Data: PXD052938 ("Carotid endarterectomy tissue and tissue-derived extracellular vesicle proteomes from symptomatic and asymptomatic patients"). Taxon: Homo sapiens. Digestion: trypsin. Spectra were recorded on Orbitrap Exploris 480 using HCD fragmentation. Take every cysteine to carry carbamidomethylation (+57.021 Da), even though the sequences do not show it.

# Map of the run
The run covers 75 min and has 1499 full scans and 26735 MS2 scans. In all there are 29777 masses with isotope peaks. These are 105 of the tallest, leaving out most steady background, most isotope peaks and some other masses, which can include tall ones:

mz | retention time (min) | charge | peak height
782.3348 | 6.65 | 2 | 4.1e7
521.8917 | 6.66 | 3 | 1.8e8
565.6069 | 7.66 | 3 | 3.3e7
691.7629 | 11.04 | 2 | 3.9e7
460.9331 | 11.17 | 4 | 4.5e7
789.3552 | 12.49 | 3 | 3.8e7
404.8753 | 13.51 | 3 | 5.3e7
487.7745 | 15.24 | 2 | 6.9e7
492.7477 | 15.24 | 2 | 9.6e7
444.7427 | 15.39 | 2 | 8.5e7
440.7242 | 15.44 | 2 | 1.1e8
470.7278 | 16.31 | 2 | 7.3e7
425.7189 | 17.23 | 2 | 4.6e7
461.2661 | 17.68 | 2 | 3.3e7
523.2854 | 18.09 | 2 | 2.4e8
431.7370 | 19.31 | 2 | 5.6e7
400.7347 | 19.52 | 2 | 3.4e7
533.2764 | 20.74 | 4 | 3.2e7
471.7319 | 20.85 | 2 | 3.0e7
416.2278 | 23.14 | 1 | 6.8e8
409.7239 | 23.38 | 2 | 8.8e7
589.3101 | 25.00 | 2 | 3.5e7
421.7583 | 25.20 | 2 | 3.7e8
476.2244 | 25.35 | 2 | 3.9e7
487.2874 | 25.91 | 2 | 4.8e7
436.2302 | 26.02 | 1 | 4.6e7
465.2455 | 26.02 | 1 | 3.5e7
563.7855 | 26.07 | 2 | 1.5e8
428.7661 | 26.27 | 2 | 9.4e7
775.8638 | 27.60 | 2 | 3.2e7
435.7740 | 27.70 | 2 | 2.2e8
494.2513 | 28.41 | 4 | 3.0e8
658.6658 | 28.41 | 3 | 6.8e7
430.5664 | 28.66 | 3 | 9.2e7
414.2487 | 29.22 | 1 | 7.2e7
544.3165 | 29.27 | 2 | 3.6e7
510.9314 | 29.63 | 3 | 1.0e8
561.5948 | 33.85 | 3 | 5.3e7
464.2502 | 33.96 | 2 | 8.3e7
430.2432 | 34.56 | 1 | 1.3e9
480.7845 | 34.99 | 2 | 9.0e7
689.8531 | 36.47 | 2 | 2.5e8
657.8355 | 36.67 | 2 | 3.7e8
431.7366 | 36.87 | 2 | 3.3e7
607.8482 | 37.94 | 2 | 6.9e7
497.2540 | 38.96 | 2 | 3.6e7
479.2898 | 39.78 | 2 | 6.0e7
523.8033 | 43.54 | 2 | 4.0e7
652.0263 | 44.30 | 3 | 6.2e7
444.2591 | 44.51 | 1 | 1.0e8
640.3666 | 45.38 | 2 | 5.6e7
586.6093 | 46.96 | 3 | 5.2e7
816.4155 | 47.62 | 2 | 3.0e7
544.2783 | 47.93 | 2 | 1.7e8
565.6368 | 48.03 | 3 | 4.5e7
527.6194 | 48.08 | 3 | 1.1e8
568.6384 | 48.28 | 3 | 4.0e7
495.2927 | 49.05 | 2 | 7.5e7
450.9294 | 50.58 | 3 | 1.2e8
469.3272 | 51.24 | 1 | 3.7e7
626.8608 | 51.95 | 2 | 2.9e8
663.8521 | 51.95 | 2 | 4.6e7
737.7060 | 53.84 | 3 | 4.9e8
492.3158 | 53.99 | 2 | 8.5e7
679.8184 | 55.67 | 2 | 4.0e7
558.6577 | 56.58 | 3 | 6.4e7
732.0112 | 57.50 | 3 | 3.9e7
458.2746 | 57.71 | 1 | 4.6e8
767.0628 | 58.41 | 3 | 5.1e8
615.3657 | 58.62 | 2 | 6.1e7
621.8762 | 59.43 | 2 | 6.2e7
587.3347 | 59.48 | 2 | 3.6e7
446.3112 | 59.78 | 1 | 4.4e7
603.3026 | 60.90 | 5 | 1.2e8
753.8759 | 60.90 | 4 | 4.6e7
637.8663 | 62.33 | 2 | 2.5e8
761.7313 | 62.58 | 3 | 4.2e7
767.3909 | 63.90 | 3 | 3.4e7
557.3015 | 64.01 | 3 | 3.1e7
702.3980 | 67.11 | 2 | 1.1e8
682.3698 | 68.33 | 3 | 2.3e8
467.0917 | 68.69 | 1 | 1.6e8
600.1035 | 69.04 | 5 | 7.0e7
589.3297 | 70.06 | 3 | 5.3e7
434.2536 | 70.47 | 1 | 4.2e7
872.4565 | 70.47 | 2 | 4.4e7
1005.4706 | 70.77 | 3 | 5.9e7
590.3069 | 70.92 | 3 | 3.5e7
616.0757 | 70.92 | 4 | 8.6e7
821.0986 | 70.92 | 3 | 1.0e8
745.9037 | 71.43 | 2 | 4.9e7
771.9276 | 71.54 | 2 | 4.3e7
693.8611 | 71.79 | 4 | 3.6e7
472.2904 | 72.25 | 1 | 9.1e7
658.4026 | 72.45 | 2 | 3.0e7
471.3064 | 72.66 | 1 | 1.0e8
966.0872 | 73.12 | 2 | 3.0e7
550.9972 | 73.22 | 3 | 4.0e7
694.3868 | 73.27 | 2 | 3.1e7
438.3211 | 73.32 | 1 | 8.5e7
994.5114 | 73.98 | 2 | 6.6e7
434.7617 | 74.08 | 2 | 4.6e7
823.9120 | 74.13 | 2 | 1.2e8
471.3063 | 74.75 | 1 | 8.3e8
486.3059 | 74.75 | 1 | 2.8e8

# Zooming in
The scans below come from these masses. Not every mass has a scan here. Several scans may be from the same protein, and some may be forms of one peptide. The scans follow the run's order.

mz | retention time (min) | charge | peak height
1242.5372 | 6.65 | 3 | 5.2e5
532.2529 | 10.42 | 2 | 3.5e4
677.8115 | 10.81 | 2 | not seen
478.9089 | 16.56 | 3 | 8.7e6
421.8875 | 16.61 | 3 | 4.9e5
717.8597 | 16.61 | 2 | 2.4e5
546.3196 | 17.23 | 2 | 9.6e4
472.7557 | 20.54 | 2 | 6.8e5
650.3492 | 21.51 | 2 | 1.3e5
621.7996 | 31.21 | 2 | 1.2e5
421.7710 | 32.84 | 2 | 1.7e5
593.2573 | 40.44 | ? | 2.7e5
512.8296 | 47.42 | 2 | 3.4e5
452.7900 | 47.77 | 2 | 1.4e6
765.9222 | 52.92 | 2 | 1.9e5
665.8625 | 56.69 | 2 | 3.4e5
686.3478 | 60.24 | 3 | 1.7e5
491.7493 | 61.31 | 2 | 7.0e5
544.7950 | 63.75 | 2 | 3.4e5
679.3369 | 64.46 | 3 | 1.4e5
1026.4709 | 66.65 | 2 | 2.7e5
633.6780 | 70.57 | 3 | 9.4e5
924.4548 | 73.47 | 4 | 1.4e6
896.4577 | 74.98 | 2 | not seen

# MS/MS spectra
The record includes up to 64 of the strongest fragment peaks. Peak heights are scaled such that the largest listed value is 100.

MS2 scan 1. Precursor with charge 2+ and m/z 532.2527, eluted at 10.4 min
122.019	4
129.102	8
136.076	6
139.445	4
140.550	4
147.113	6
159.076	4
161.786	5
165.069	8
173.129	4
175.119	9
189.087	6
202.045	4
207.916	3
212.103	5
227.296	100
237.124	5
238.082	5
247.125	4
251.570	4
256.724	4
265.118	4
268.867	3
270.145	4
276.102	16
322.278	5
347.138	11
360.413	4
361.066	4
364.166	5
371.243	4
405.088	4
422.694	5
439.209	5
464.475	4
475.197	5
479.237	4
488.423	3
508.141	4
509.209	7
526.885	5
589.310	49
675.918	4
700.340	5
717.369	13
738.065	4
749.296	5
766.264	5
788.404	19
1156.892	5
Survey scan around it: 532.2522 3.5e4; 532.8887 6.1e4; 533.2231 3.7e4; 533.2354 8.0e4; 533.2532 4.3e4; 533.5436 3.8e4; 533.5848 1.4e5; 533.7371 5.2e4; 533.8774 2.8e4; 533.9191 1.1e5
Interpreted peaks: 136.076 [imm(Y)], 175.119 [y1], 212.103 [b2-CH4SO], 276.102 [b2], 347.138 [b3], 475.197 [b4], 589.310 [y5], 700.340 [y6-NH3], 717.369 [y6], 788.404 [y7]
Peptide: M(ox)QAQPPGYR
Match confidence: 99%
Alternative assignments: n/a
Protein: Lysosomal acid phosphatase (ACP2, P11117)

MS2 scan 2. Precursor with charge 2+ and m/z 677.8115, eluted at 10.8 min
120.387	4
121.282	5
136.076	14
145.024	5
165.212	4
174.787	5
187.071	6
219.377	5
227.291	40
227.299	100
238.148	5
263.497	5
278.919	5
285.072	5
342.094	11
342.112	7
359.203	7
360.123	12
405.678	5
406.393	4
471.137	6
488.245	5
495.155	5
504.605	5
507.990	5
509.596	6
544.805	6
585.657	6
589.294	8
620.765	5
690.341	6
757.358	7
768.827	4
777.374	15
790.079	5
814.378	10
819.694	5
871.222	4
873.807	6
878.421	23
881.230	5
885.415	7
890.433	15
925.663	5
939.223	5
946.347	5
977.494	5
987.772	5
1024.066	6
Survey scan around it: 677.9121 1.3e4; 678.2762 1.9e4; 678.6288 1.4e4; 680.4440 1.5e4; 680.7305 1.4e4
Interpreted peaks: 359.203 [y3], 360.123 [b3-H2O], 488.245 [y4], 589.294 [y5], 690.341 [y6], 777.374 [y7], 878.421 [y8], 977.494 [y9]
Peptide: ETM(ox)VTSTTEPSR
Match confidence: 99%
Alternative assignments: n/a
Protein: Glucosidase 2 subunit beta (PRKCSH, P14314)

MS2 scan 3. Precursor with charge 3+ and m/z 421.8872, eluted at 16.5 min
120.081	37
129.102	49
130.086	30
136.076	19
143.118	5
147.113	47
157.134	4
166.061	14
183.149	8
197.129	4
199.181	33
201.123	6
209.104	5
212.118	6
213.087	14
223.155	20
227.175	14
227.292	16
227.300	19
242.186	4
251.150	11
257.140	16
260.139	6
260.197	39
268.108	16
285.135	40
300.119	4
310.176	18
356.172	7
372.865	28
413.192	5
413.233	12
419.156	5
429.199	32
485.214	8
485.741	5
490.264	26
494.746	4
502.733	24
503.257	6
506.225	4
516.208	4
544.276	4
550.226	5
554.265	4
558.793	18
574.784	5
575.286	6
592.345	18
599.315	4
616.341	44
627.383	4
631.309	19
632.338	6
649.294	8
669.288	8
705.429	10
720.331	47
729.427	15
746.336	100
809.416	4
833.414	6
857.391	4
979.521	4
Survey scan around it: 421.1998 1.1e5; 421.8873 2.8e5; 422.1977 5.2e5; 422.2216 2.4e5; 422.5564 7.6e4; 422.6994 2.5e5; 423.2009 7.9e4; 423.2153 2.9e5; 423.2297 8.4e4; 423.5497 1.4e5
Interpreted peaks: 120.081 [imm(F)], 129.102 [y1-H2O], 130.086 [y1-NH3], 136.076 [imm(Y)], 147.113 [y1], 242.186 [y2-H2O], 257.140 [a2], 260.197 [y2], 285.135 [b2], 356.172 [b3], 372.865 [y9 3+], 490.264 [y8 2+], 502.733 [b8 2+], 550.226 [internal-YRDD], 558.793 [y9 2+], 809.416 [y6], 979.521 [y8]
Peptide: FHAVYRDDLK
Match confidence: 99%
Alternative assignments: n/a
Protein: Protein S100-A8 (S100A8, P05109)

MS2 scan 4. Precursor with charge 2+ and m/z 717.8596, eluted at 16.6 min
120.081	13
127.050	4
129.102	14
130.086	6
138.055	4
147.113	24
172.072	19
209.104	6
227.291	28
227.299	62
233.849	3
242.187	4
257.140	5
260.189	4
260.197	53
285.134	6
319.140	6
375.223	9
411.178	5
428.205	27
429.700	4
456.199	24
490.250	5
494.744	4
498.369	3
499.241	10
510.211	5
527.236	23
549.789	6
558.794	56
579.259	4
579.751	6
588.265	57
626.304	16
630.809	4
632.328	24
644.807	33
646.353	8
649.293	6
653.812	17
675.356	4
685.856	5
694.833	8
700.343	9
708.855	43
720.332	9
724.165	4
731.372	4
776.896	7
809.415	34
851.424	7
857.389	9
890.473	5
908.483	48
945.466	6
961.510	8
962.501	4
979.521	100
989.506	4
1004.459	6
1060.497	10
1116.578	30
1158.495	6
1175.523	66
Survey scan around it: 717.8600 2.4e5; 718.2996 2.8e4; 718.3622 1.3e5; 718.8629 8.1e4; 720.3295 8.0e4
Compared with scan 3, the neutral mass is about 171.06 Da heavier. The two peak together, so the shorter may have broken off the longer in the ion source. Recurring here: scan 3's y1, y2, y6, y8 and y9 2+. Moved by the same mass, divided by the ion's charge: scan 3's b2 to 456.199 (b4 here), b3 to 527.236 (b5 here), b8 2+ to 588.265 (b10 2+ here).
Interpreted peaks: 120.081 [imm(F)], 129.102 [y1-H2O], 130.086 [y1-NH3], 147.113 [y1], 172.072 [b2], 209.104 [internal-HA], 242.187 [y2-H2O], 257.140 [internal-FH-CO], 260.197 [y2], 285.134 [internal-FH], 319.140 [b3], 375.223 [y3], 428.205 [a4], 456.199 [b4], 490.250 [y4], 499.241 [a5], 510.211 [b5-NH3], 527.236 [b5], 549.789 [y9-H2O 2+], 558.794 [y9 2+], 579.259 [b10-H2O 2+], 579.751 [b10-NH3 2+], 588.265 [b10 2+], 626.304 [b6], 632.328 [y10 2+], 644.807 [b11 2+], 646.353 [y5], 708.855 [precursor-H2O 2+], 809.415 [y6], 890.473 [y7-H2O], 908.483 [y7], 945.466 [b8], 961.510 [y8-H2O], 962.501 [y8-NH3], 979.521 [y8], 1060.497 [b9], 1116.578 [y9], 1158.495 [b10-NH3], 1175.523 [b10]
Peptide: GNFHAVYRDDLK
Match confidence: 99%
Alternative assignments: n/a
Protein: Protein S100-A8 (S100A8, P05109)

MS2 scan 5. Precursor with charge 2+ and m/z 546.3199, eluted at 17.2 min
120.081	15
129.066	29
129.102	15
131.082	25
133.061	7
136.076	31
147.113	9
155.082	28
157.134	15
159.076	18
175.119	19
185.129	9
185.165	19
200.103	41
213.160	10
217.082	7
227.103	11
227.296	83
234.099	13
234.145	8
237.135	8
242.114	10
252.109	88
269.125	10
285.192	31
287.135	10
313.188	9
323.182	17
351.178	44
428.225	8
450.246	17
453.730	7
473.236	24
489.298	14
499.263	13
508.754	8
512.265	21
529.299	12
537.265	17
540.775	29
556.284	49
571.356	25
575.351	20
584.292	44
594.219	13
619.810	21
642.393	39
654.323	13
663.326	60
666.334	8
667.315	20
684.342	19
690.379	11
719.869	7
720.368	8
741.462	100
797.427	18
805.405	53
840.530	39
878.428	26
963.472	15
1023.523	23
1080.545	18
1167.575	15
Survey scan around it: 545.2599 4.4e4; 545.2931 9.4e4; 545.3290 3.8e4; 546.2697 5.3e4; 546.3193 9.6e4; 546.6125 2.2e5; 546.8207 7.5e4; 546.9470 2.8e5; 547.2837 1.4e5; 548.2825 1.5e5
Interpreted peaks: 175.119 [y1], 234.099 [b3-H2O], 252.109 [b3], 313.188 [y6-NH3 2+], 323.182 [a4], 351.178 [b4], 450.246 [b5], 489.298 [y9 2+], 571.356 [y5], 642.393 [y6], 741.462 [y7], 840.530 [y8]
Peptide: GGHVVAPVLSR
Match confidence: 99%
Alternative assignments: n/a
Protein: Glutathione hydrolase 5 proenzyme (GGT5, P36269)
Probably co-isolated: AGAISASGPELQGAGHSK/3 at m/z 546.61, with 129.066 [b2], 147.113 [y1], 200.103 [b3], 234.145 [y2], 428.225 [y4], 499.263 [y5], 556.284 [y6], 684.342 [y7], 797.427 [y8], 1023.523 [y10], 1080.545 [y11], 1167.575 [y12]

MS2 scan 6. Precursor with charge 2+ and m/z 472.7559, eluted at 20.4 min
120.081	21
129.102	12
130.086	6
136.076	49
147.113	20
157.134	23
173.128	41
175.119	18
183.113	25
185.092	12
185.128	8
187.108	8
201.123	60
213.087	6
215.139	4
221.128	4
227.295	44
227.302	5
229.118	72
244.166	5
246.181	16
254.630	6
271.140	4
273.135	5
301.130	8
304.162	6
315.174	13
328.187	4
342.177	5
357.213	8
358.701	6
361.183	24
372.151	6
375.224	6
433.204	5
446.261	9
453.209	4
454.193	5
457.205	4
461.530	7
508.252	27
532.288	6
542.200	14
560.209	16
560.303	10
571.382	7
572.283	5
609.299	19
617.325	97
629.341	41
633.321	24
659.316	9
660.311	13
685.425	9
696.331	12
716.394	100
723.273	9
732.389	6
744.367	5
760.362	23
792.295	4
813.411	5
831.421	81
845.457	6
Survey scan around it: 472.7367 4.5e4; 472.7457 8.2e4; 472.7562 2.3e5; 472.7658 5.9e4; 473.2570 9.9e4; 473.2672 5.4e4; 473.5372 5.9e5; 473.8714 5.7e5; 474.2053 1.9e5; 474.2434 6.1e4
Interpreted peaks: 129.102 [y1-H2O], 130.086 [y1-NH3], 147.113 [y1], 201.123 [a2], 229.118 [b2], 246.181 [y2], 271.140 [internal-VGN], 328.187 [b3], 342.177 [internal-VGNA], 357.213 [y3-H2O], 358.701 [y7 2+], 372.151 [internal-GNAE], 375.224 [y3], 446.261 [y4], 560.303 [y5], 617.325 [y6], 716.394 [y7], 813.411 [y8-H2O], 831.421 [y8]
Peptide: LDVGNAEVK
Match confidence: 99%
Alternative assignments: n/a
Protein: B-cell receptor-associated protein 31 (BCAP31, P51572)
Probably co-isolated: HYDGSYSTFGER/3 at m/z 473.54, with 175.119 [y1], 301.130 [b2], 304.162 [y2], 361.183 [y3], 508.252 [y4], 560.209 [b5], 609.299 [y5], 696.331 [y6], 723.273 [b6]

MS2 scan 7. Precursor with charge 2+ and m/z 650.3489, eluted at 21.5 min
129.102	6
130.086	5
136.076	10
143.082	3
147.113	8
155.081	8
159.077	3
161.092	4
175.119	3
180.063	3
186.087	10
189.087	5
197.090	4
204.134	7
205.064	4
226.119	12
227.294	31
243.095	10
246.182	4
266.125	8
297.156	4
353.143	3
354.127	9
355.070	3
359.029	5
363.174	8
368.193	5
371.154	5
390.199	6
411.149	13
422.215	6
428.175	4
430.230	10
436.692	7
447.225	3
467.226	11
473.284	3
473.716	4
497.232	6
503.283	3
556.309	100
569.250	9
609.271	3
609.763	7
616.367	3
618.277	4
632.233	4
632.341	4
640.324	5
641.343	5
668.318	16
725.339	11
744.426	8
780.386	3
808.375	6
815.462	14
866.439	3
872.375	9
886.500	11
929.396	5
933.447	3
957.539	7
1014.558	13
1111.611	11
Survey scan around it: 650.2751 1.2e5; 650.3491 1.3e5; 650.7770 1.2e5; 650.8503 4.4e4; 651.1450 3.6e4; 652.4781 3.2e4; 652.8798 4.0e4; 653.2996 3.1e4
Interpreted peaks: 129.102 [y1-H2O], 130.086 [y1-NH3], 143.082 [internal-AA], 147.113 [y1], 155.081 [internal-PG], 161.092 [a2], 189.087 [b2], 226.119 [internal-PGA], 246.182 [y2], 297.156 [internal-PGAA], 368.193 [internal-PGAAA], 467.226 [b6-H2O], 503.283 [y4], 556.309 [y11 2+], 616.367 [y5], 641.343 [precursor-H2O 2+], 744.426 [y6], 780.386 [b9-NH3], 815.462 [y7], 886.500 [y8], 957.539 [y9], 1014.558 [y10], 1111.611 [y11]
Peptide: STPGAAAQIQEVK
Match confidence: 99%
Alternative assignments: n/a
Protein: Band 3 anion transport protein (SLC4A1, P02730)

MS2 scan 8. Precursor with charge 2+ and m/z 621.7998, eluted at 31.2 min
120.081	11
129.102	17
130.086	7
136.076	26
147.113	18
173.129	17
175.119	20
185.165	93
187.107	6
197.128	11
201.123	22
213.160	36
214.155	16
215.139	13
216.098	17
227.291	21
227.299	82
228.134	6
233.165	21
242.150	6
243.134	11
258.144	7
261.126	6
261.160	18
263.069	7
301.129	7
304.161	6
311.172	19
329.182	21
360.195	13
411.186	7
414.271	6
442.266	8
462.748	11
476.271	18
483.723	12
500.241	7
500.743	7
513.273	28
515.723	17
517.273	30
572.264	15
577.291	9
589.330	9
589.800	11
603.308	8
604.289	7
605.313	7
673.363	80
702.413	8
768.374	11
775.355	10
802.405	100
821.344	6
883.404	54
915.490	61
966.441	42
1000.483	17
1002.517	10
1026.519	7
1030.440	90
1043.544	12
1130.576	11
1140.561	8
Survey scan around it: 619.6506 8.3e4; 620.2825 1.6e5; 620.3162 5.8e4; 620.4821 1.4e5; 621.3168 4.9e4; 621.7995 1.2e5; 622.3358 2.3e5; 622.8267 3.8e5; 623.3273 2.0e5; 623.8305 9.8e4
Interpreted peaks: 129.102 [y1-H2O], 130.086 [y1-NH3], 136.076 [imm(Y)], 147.113 [y1], 185.165 [a2], 213.160 [b2], 258.144 [y2-H2O], 360.195 [b3], 476.271 [y4], 483.723 [y8-CH4SO 2+], 515.723 [y8 2+], 572.264 [y9 2+], 589.800 [precursor-CH4SO 2+], 605.313 [y5], 768.374 [y6], 883.404 [y7], 966.441 [y8-CH4SO], 1030.440 [y8]
Peptide: VIM(ox)DYESLEK
Match confidence: 99%
Alternative assignments: n/a
Protein: Purine nucleoside phosphorylase (PNP, P00491)
Probably co-isolated: LSQLEGVNVER/2 at m/z 622.34, with 175.119 [y1], 201.123 [b2], 304.161 [y2], 329.182 [b3], 442.266 [b4], 517.273 [y4], 673.363 [y6], 802.405 [y7], 915.490 [y8], 1043.544 [y9], 1130.576 [y10]

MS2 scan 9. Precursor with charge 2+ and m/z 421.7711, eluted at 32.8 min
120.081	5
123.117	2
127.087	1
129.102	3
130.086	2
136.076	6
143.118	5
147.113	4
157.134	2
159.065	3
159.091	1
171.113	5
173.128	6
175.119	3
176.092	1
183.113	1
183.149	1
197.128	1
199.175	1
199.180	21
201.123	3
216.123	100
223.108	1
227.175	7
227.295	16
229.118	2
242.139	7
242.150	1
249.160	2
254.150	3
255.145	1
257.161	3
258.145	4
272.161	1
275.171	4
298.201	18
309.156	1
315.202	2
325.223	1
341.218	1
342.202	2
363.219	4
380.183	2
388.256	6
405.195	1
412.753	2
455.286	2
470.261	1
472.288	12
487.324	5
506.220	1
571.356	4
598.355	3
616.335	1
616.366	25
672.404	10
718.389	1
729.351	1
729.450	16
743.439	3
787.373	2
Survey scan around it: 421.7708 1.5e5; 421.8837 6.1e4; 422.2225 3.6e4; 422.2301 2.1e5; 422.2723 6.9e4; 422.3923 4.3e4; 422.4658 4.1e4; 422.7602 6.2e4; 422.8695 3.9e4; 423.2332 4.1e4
Interpreted peaks: 129.102 [y1-H2O], 130.086 [y1-NH3], 147.113 [y1], 199.180 [a2], 227.175 [b2], 257.161 [y2-H2O], 258.145 [y2-NH3], 275.171 [y2], 341.218 [internal-VLQ], 342.202 [internal-LEV], 388.256 [y3], 455.286 [b4], 470.261 [internal-EVLQ], 487.324 [y4], 598.355 [y5-H2O], 616.366 [y5], 729.450 [y6]
Peptide: ILEVLQK
Match confidence: 35%
Alternative assignments: IIEVLQK [30%]; ILEVIQK [30%]
The sequence fits with Ile and with Leu.
Protein: Mast cell-expressed membrane protein 1 (MCEMP1, Q8IX19) (or a close relative)

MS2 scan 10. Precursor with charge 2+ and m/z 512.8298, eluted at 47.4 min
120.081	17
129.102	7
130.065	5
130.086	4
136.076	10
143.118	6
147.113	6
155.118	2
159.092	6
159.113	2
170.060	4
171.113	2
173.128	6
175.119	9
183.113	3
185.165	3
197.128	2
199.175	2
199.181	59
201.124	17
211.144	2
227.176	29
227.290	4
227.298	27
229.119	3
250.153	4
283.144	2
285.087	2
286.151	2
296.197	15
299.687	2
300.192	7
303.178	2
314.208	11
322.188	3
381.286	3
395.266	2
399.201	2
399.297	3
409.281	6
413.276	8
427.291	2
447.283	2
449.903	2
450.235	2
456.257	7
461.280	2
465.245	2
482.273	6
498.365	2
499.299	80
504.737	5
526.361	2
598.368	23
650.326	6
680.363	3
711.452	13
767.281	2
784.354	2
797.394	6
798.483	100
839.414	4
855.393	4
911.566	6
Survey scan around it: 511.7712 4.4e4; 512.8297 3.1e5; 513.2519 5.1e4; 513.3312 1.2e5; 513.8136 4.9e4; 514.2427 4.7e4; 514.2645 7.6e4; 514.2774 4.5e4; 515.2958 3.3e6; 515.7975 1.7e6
Interpreted peaks: 173.128 [internal-LS-CO], 175.119 [y1], 183.113 [internal-LS-H2O], 197.128 [internal-VP], 199.181 [a2], 201.124 [internal-LS], 227.176 [b2], 250.153 [y4 2+], 286.151 [y2-NH3], 296.197 [b3-H2O], 299.687 [y5 2+], 300.192 [internal-SLV], 303.178 [y2], 314.208 [b3], 399.297 [a4], 409.281 [b4-H2O], 413.276 [internal-LSLV], 427.291 [b4], 447.283 [y8-H2O 2+], 482.273 [y4-NH3], 498.365 [a5], 499.299 [y4], 526.361 [b5], 598.368 [y5], 711.452 [y6], 798.483 [y7], 911.566 [y8]
Peptide: LLSLVPVQR
Match confidence: 99%
Alternative assignments: n/a
Protein: Band 3 anion transport protein (SLC4A1, P02730)

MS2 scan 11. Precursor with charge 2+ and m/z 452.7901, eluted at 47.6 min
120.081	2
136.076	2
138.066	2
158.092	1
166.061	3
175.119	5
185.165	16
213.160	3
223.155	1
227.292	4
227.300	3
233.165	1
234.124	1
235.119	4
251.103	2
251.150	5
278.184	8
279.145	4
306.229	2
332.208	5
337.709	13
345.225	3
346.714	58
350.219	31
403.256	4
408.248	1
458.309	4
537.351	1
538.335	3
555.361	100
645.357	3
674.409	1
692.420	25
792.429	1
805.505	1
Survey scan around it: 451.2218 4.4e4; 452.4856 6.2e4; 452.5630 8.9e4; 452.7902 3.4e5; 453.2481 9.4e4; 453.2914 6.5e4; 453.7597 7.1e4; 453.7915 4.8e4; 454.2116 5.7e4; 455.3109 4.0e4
Interpreted peaks: 158.092 [y1-NH3], 175.119 [y1], 185.165 [a2], 213.160 [b2], 223.155 [internal-IH-CO], 235.119 [internal-HP], 251.150 [internal-IH], 278.184 [y5 2+], 332.208 [b3-H2O], 345.225 [y3], 346.714 [y6 2+], 350.219 [b3], 403.256 [y7 2+], 458.309 [y4], 538.335 [y5-NH3], 555.361 [y5], 692.420 [y6], 805.505 [y7]
Peptide: VIHPLGLR
Match confidence: 99%
Alternative assignments: n/a
Protein: Band 3 anion transport protein (SLC4A1, P02730)

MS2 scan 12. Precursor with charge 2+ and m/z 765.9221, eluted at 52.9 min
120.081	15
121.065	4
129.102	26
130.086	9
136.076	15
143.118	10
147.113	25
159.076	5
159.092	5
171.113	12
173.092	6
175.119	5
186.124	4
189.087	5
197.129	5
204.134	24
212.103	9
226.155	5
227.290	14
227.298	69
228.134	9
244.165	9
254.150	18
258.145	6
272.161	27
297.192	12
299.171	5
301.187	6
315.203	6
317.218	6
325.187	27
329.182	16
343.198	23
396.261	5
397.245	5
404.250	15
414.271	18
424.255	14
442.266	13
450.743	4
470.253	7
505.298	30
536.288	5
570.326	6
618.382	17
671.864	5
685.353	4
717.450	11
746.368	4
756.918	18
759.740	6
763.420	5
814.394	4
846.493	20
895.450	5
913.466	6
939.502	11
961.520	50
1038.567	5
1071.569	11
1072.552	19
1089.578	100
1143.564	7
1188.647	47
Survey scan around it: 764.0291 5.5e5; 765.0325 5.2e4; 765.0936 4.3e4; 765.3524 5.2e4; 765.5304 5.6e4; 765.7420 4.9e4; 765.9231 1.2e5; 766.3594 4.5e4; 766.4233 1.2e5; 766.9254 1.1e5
Interpreted peaks: 129.102 [y1-H2O], 130.086 [y1-NH3], 147.113 [y1], 329.182 [internal-EKA], 414.271 [a4], 424.255 [b4-H2O], 442.266 [b4], 505.298 [y4], 536.288 [y9-H2O 2+], 618.382 [y5], 685.353 [b6], 717.450 [y6], 756.918 [precursor-H2O 2+], 814.394 [b7], 846.493 [y7], 895.450 [b8-H2O], 913.466 [b8], 1071.569 [y9-H2O], 1072.552 [y9-NH3], 1089.578 [y9], 1143.564 [y10-NH3]
Peptide: LEKAENQ(deam)VLAMRK
Match confidence: 98%
Alternative assignments: n/a
Protein: B-cell receptor-associated protein 31 (BCAP31, P51572)

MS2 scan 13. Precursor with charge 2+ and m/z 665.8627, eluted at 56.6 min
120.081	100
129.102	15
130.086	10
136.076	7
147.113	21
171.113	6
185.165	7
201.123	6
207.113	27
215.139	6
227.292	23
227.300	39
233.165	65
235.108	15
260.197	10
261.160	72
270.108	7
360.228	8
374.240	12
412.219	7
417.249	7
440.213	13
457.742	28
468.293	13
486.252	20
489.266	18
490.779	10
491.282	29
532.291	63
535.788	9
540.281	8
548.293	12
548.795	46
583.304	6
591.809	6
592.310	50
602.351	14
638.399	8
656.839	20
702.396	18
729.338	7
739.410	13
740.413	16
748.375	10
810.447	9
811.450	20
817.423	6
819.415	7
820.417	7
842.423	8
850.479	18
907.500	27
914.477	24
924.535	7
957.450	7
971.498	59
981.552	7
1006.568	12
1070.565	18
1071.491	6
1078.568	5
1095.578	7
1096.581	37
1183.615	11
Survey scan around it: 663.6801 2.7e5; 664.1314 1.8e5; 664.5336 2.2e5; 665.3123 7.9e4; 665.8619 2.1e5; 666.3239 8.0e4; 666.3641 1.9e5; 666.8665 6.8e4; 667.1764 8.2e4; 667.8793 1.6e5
Interpreted peaks: 120.081 [imm(F)], 171.113 [internal-GI], 233.165 [a2], 261.160 [b2], 270.108 [internal-GPD], 360.228 [b3], 417.249 [b4], 457.742 [y8 2+], 468.293 [y4-CH4SO], 486.252 [y9 2+], 532.291 [y4], 535.788 [y10 2+], 638.399 [y6-CH4SO], 702.396 [y6], 817.423 [y7], 850.479 [y8-CH4SO], 907.500 [y9-CH4SO], 914.477 [y8], 971.498 [y9], 1006.568 [y10-CH4SO], 1070.565 [y10]
Peptide: FLVGPDGIPIM(ox)R
Match confidence: 99%
Alternative assignments: n/a
Protein: Glutathione peroxidase 3 (GPX3, P22352)

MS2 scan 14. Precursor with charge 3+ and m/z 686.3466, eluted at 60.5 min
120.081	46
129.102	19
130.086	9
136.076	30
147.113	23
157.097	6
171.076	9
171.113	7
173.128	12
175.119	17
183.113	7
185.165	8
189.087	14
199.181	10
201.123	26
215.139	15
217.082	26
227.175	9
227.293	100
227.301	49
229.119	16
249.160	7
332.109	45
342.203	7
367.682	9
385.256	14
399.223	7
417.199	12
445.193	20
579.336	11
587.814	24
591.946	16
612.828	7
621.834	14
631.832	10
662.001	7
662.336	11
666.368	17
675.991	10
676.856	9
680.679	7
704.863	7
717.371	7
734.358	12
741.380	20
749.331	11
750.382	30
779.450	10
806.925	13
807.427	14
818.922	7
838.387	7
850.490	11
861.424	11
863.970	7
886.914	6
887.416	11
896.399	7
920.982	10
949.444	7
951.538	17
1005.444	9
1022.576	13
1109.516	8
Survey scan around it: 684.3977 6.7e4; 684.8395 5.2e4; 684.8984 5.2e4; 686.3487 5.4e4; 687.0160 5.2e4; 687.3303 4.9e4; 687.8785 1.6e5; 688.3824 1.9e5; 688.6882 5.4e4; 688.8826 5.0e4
Interpreted peaks: 136.076 [imm(Y)], 175.119 [y1], 189.087 [a2], 217.082 [b2], 332.109 [b3], 342.203 [internal-DLL], 385.256 [y3], 417.199 [a4], 445.193 [b4], 579.336 [y5], 612.828 [y12-H2O 2+], 621.834 [y12 2+], 666.368 [y6], 676.856 [y13-H2O 2+], 680.679 [precursor-NH3 3+], 741.380 [y14-H2O 2+], 750.382 [y14 2+], 779.450 [y7], 806.925 [y15 2+], 807.427 [y15 2+ 13C], 850.490 [y8], 920.982 [y17 2+], 951.538 [y9], 1022.576 [y10]
Peptide: SEDLLEQGYATALSGHPLR
Match confidence: 99%
Alternative assignments: n/a
Protein: Stabilin-1 (STAB1, Q9NY15)

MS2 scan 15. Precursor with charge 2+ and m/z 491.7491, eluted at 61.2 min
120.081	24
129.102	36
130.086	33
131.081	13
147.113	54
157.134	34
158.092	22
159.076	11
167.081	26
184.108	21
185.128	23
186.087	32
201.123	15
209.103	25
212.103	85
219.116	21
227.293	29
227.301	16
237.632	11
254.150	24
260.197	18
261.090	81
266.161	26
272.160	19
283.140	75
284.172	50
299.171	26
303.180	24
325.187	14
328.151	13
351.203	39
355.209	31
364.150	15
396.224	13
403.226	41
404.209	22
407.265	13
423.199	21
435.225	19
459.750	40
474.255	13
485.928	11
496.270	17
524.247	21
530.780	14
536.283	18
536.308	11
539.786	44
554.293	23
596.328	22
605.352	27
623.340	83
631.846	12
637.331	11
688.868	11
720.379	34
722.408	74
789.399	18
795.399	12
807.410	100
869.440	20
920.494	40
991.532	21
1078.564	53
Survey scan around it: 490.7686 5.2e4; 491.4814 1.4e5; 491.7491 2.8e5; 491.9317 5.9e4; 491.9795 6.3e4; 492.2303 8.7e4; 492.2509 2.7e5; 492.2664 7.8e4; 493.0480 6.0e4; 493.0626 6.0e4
Interpreted peaks: 120.081 [imm(F)], 129.102 [y1-H2O], 130.086 [y1-NH3], 147.113 [y1], 260.197 [y2], 261.090 [b2], 364.150 [internal-SEF], 403.226 [y7-CH4SO 2+], 407.265 [y3], 435.225 [y7 2+], 459.750 [precursor-CH4SO 2+], 536.308 [y4], 623.340 [y5], 722.408 [y6], 869.440 [y7]
Peptide: (ac)-AM(ox)VSEFLK
Match confidence: 99%
Alternative assignments: n/a
Protein: Annexin A1 (ANXA1, P04083)

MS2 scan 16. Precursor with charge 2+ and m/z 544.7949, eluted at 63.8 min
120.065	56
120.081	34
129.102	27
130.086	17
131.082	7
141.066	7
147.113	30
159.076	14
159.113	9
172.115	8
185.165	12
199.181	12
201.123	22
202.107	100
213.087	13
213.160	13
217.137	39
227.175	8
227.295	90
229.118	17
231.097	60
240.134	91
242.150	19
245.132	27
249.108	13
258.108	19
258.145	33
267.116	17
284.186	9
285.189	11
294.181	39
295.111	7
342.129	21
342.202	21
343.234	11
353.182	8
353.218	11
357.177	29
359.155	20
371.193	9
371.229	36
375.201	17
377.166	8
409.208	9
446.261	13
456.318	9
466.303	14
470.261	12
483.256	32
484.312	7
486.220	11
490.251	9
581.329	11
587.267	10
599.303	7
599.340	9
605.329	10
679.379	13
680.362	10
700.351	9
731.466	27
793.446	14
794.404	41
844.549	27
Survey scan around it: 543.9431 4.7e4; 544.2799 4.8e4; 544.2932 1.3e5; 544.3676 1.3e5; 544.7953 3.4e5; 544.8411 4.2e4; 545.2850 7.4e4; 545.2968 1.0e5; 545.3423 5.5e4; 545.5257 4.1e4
Interpreted peaks: 120.065 [y1], 131.082 [a2], 141.066 [b2-H2O], 159.076 [b2], 231.097 [y2-H2O], 240.134 [b3-H2O], 249.108 [y2], 258.145 [b3], 342.202 [internal-LLD], 343.234 [a4], 353.182 [internal-LQE-H2O], 353.218 [b4-H2O], 357.177 [internal-DLQ], 359.155 [y3-H2O], 371.193 [internal-LQE], 371.229 [b4], 377.166 [y3], 456.318 [a5], 466.303 [b5-H2O], 470.261 [internal-LDLQ], 484.312 [b5], 486.220 [internal-DLQE], 490.251 [y4], 581.329 [b6-H2O], 587.267 [y5-H2O], 599.340 [b6], 700.351 [y6-H2O]
Peptide: GTVLLDLQET
Match confidence: 99%
Alternative assignments: n/a
Protein: Band 3 anion transport protein (SLC4A1, P02730)

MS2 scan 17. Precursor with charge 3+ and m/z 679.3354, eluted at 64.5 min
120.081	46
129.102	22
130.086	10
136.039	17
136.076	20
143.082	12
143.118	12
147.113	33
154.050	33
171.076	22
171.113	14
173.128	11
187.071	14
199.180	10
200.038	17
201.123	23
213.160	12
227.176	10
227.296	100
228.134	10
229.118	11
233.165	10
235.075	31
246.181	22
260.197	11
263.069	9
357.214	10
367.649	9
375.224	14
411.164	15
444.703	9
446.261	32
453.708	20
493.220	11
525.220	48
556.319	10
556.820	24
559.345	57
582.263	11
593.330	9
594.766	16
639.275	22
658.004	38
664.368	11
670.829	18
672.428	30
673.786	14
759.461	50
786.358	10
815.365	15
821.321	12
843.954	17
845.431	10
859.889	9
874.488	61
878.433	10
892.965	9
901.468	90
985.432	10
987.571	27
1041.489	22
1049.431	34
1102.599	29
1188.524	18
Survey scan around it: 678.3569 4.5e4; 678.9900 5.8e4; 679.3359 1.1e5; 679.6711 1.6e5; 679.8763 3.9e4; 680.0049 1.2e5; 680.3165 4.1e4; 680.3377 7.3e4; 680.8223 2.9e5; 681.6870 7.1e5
Interpreted peaks: 129.102 [y1-H2O], 130.086 [y1-NH3], 147.113 [y1], 171.076 [b2-CH4SO], 173.128 [internal-SI-CO], 199.180 [internal-II-CO], 201.123 [internal-SI], 227.176 [internal-II], 228.134 [internal-NL], 229.118 [internal-LD], 235.075 [b2], 246.181 [y2], 263.069 [internal-M(ox)D], 357.214 [y3-H2O], 375.224 [y3], 411.164 [b7 2+], 446.261 [y4], 525.220 [b9 2+], 559.345 [y5], 639.275 [b11 2+], 658.004 [precursor-CH4SO 3+], 672.428 [y6], 673.786 [b12-H2O 2+], 759.461 [y7], 821.321 [b7], 843.954 [y15 2+], 874.488 [y8], 901.468 [y16 2+], 985.432 [b9-CH4SO], 987.571 [y9], 1049.431 [b9], 1102.599 [y10]
Peptide: SM(ox)DNSRNLDLDSIIAEVK
Match confidence: 99%
Alternative assignments: n/a
Protein: Keratin, type II cytoskeletal 2 epidermal (KRT2, P35908) (or a close relative)

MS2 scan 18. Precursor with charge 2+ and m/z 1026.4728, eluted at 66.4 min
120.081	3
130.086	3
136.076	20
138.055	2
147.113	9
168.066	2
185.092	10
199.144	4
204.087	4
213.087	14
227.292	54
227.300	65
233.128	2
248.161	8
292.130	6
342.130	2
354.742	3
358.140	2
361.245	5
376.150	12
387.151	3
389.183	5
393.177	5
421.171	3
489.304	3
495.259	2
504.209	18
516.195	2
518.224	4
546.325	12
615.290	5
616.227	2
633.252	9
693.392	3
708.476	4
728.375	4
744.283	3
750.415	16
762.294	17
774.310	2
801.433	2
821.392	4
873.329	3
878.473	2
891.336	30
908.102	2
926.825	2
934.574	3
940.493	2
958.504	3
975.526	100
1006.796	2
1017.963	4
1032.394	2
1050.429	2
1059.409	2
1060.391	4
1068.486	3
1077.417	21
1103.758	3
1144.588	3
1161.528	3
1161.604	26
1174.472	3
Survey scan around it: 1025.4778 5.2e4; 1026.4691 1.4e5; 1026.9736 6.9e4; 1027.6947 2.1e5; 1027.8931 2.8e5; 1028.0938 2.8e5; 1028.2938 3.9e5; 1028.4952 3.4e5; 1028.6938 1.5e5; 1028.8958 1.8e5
Interpreted peaks: 120.081 [imm(F)], 130.086 [y1-NH3], 136.076 [imm(Y)], 147.113 [y1], 185.092 [a2], 213.087 [b2], 248.161 [y2], 292.130 [internal-YQ], 358.140 [b3-H2O], 361.245 [y3], 376.150 [b3], 387.151 [internal-QEE], 389.183 [internal-PYQ], 421.171 [internal-YQE], 489.304 [y4], 504.209 [b4], 516.195 [internal-QEEE], 518.224 [internal-PYQE], 546.325 [y5], 615.290 [internal-PQGFGQ], 616.227 [b5-NH3], 633.252 [b5], 693.392 [y6], 744.283 [b6-H2O], 750.415 [y7], 762.294 [b6], 873.329 [b7-H2O], 878.473 [y8], 891.336 [b7], 958.504 [y9-NH3], 975.526 [y9], 1017.963 [precursor-NH3 2+], 1059.409 [b8-H2O], 1060.391 [b8-NH3], 1077.417 [b8], 1144.588 [y10-NH3], 1161.604 [y10], 1174.472 [b9]
Peptide: DPYQEEEWPQGFGQLTK
Match confidence: 99%
Alternative assignments: n/a
Protein: Lysosomal acid phosphatase (ACP2, P11117)

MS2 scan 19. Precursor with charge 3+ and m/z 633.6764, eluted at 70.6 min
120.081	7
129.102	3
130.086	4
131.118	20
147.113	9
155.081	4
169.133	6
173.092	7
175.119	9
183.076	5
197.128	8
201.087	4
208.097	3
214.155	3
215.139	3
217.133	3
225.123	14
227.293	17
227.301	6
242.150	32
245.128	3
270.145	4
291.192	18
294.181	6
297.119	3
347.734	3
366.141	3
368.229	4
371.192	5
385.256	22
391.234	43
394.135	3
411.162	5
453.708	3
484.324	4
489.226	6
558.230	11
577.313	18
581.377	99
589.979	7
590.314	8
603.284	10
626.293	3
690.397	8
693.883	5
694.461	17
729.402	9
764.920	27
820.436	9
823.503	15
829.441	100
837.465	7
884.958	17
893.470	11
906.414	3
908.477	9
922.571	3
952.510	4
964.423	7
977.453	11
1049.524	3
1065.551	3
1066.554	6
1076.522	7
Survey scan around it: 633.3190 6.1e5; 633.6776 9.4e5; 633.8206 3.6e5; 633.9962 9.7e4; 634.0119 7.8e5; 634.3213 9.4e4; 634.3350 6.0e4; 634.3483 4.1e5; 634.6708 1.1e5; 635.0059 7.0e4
Interpreted peaks: 169.133 [internal-PV-CO], 173.092 [internal-EA-CO], 175.119 [y1], 183.076 [internal-EA-H2O], 197.128 [internal-PV], 201.087 [internal-EA], 214.155 [a2], 225.123 [b2-NH3], 242.150 [b2], 291.192 [y5 2+], 294.181 [internal-PVP], 347.734 [y6 2+], 368.229 [y3-NH3], 371.192 [b3], 385.256 [y3], 484.324 [y4], 581.377 [y5], 693.883 [y12 2+], 694.461 [y6], 729.402 [y13 2+], 764.920 [y14 2+], 820.436 [y15-H2O 2+], 823.503 [y7], 829.441 [y15 2+], 884.958 [y16-NH3 2+], 893.470 [y16 2+], 906.414 [b8], 922.571 [y8], 977.453 [b9], 1076.522 [b10]
Peptide: LQEAAELEAVELPVPIR with a sodium ion in place of a proton (+21.982 Da); the site is not settled
Match confidence: 90%
Alternative assignments: n/a
Protein: Band 3 anion transport protein (SLC4A1, P02730)

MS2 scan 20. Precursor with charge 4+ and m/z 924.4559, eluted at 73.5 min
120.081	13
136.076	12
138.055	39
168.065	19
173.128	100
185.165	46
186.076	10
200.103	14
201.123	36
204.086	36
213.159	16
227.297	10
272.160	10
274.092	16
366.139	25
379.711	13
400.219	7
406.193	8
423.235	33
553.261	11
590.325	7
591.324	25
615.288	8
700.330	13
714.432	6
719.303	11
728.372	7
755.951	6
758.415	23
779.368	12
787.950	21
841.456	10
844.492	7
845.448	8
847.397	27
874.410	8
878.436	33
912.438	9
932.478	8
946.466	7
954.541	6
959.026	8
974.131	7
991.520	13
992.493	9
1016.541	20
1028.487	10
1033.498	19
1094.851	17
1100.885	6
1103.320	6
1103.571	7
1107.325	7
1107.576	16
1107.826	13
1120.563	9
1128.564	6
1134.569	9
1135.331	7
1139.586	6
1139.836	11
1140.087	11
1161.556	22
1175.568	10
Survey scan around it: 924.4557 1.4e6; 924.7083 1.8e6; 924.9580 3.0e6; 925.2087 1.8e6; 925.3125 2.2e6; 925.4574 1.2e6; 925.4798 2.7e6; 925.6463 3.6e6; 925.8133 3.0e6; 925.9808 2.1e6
Interpreted peaks: -
Peptide: no confident match

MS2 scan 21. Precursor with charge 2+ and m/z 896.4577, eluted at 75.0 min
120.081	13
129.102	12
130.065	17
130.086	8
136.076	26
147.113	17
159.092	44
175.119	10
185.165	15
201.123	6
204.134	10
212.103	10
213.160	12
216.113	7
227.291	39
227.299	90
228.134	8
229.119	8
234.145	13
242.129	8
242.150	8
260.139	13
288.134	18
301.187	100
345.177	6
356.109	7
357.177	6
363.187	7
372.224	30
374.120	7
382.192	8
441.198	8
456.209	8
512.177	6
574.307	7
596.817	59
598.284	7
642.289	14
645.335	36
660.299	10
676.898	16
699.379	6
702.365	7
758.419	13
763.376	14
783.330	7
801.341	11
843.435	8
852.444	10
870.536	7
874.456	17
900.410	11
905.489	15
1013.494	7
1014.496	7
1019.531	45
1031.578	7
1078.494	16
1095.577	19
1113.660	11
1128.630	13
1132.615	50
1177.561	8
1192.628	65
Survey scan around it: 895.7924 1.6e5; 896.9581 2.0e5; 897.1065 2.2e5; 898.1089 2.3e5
Interpreted peaks: 120.081 [imm(F)], 129.102 [y1-H2O], 130.086 [y1-NH3], 147.113 [y1], 159.092 [imm(W)], 204.134 [y2], 260.139 [a2], 288.134 [b2], 301.187 [y3], 372.224 [y4], 642.289 [b6-H2O], 645.335 [y6], 660.299 [b6], 758.419 [y7], 905.489 [y8], 1019.531 [y9], 1132.615 [y10]
Peptide: WTDGSIINFISWAPGK
Match confidence: 99%
Alternative assignments: n/a
Protein: C-type mannose receptor 2 (MRC2, Q9UBG0)

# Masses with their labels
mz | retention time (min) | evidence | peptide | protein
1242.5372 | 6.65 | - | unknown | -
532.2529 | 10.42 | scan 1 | M(ox)QAQPPGYR | ACP2
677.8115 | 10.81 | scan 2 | ETM(ox)VTSTTEPSR | PRKCSH
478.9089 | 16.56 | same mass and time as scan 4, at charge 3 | GNFHAVYRDDLK | S100A8
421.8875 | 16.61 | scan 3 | FHAVYRDDLK | S100A8
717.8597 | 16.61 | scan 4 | GNFHAVYRDDLK | S100A8
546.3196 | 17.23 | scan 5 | GGHVVAPVLSR | GGT5
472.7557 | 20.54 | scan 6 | LDVGNAEVK | BCAP31
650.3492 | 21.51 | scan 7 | STPGAAAQIQEVK | SLC4A1
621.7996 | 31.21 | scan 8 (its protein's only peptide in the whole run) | VIM(ox)DYESLEK | PNP (rests on one peptide)
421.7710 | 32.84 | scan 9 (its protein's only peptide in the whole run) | ILEVLQK (I or L uncertain) | MCEMP1 (or a close relative) (rests on one peptide)
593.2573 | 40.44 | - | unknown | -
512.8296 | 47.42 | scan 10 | LLSLVPVQR | SLC4A1
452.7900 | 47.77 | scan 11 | VIHPLGLR | SLC4A1
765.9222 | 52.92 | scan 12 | LEKAENQ(deam)VLAMRK | BCAP31
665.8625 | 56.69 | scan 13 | FLVGPDGIPIM(ox)R | GPX3
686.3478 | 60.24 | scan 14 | SEDLLEQGYATALSGHPLR | STAB1
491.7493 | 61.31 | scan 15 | (ac)-AM(ox)VSEFLK | ANXA1
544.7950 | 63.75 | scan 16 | GTVLLDLQET | SLC4A1
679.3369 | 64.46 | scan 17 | SM(ox)DNSRNLDLDSIIAEVK | KRT2 (or a close relative)
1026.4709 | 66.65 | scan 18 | DPYQEEEWPQGFGQLTK | ACP2
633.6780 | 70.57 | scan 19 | LQEAAELEAVELPVPIR, carrying a sodium ion in place of a proton (+21.982 Da) at an undetermined site | SLC4A1
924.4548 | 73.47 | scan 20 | unknown | -
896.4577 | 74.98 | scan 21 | WTDGSIINFISWAPGK | MRC2

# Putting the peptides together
- Scans 1 and 18: 2 peptides of Lysosomal acid phosphatase (ACP2, P11117). These scans cover residues 54-70 and 406-414 of its 423 residues.
- Scans 3 and 4: 2 peptides of Protein S100-A8 (S100A8, P05109). These scans cover residues 24-35 of its 93 residues.
- Scans 6 and 12: 2 peptides of B-cell receptor-associated protein 31 (BCAP31, P51572). These scans cover residues 168-176 and 202-214 of its 246 residues.
- Scans 7, 10, 11, 16 and 19: 5 peptides of Band 3 anion transport protein (SLC4A1, P02730). These scans cover residues 117-126, 247-263, 332-340, 649-656 and 745-757 of its 911 residues.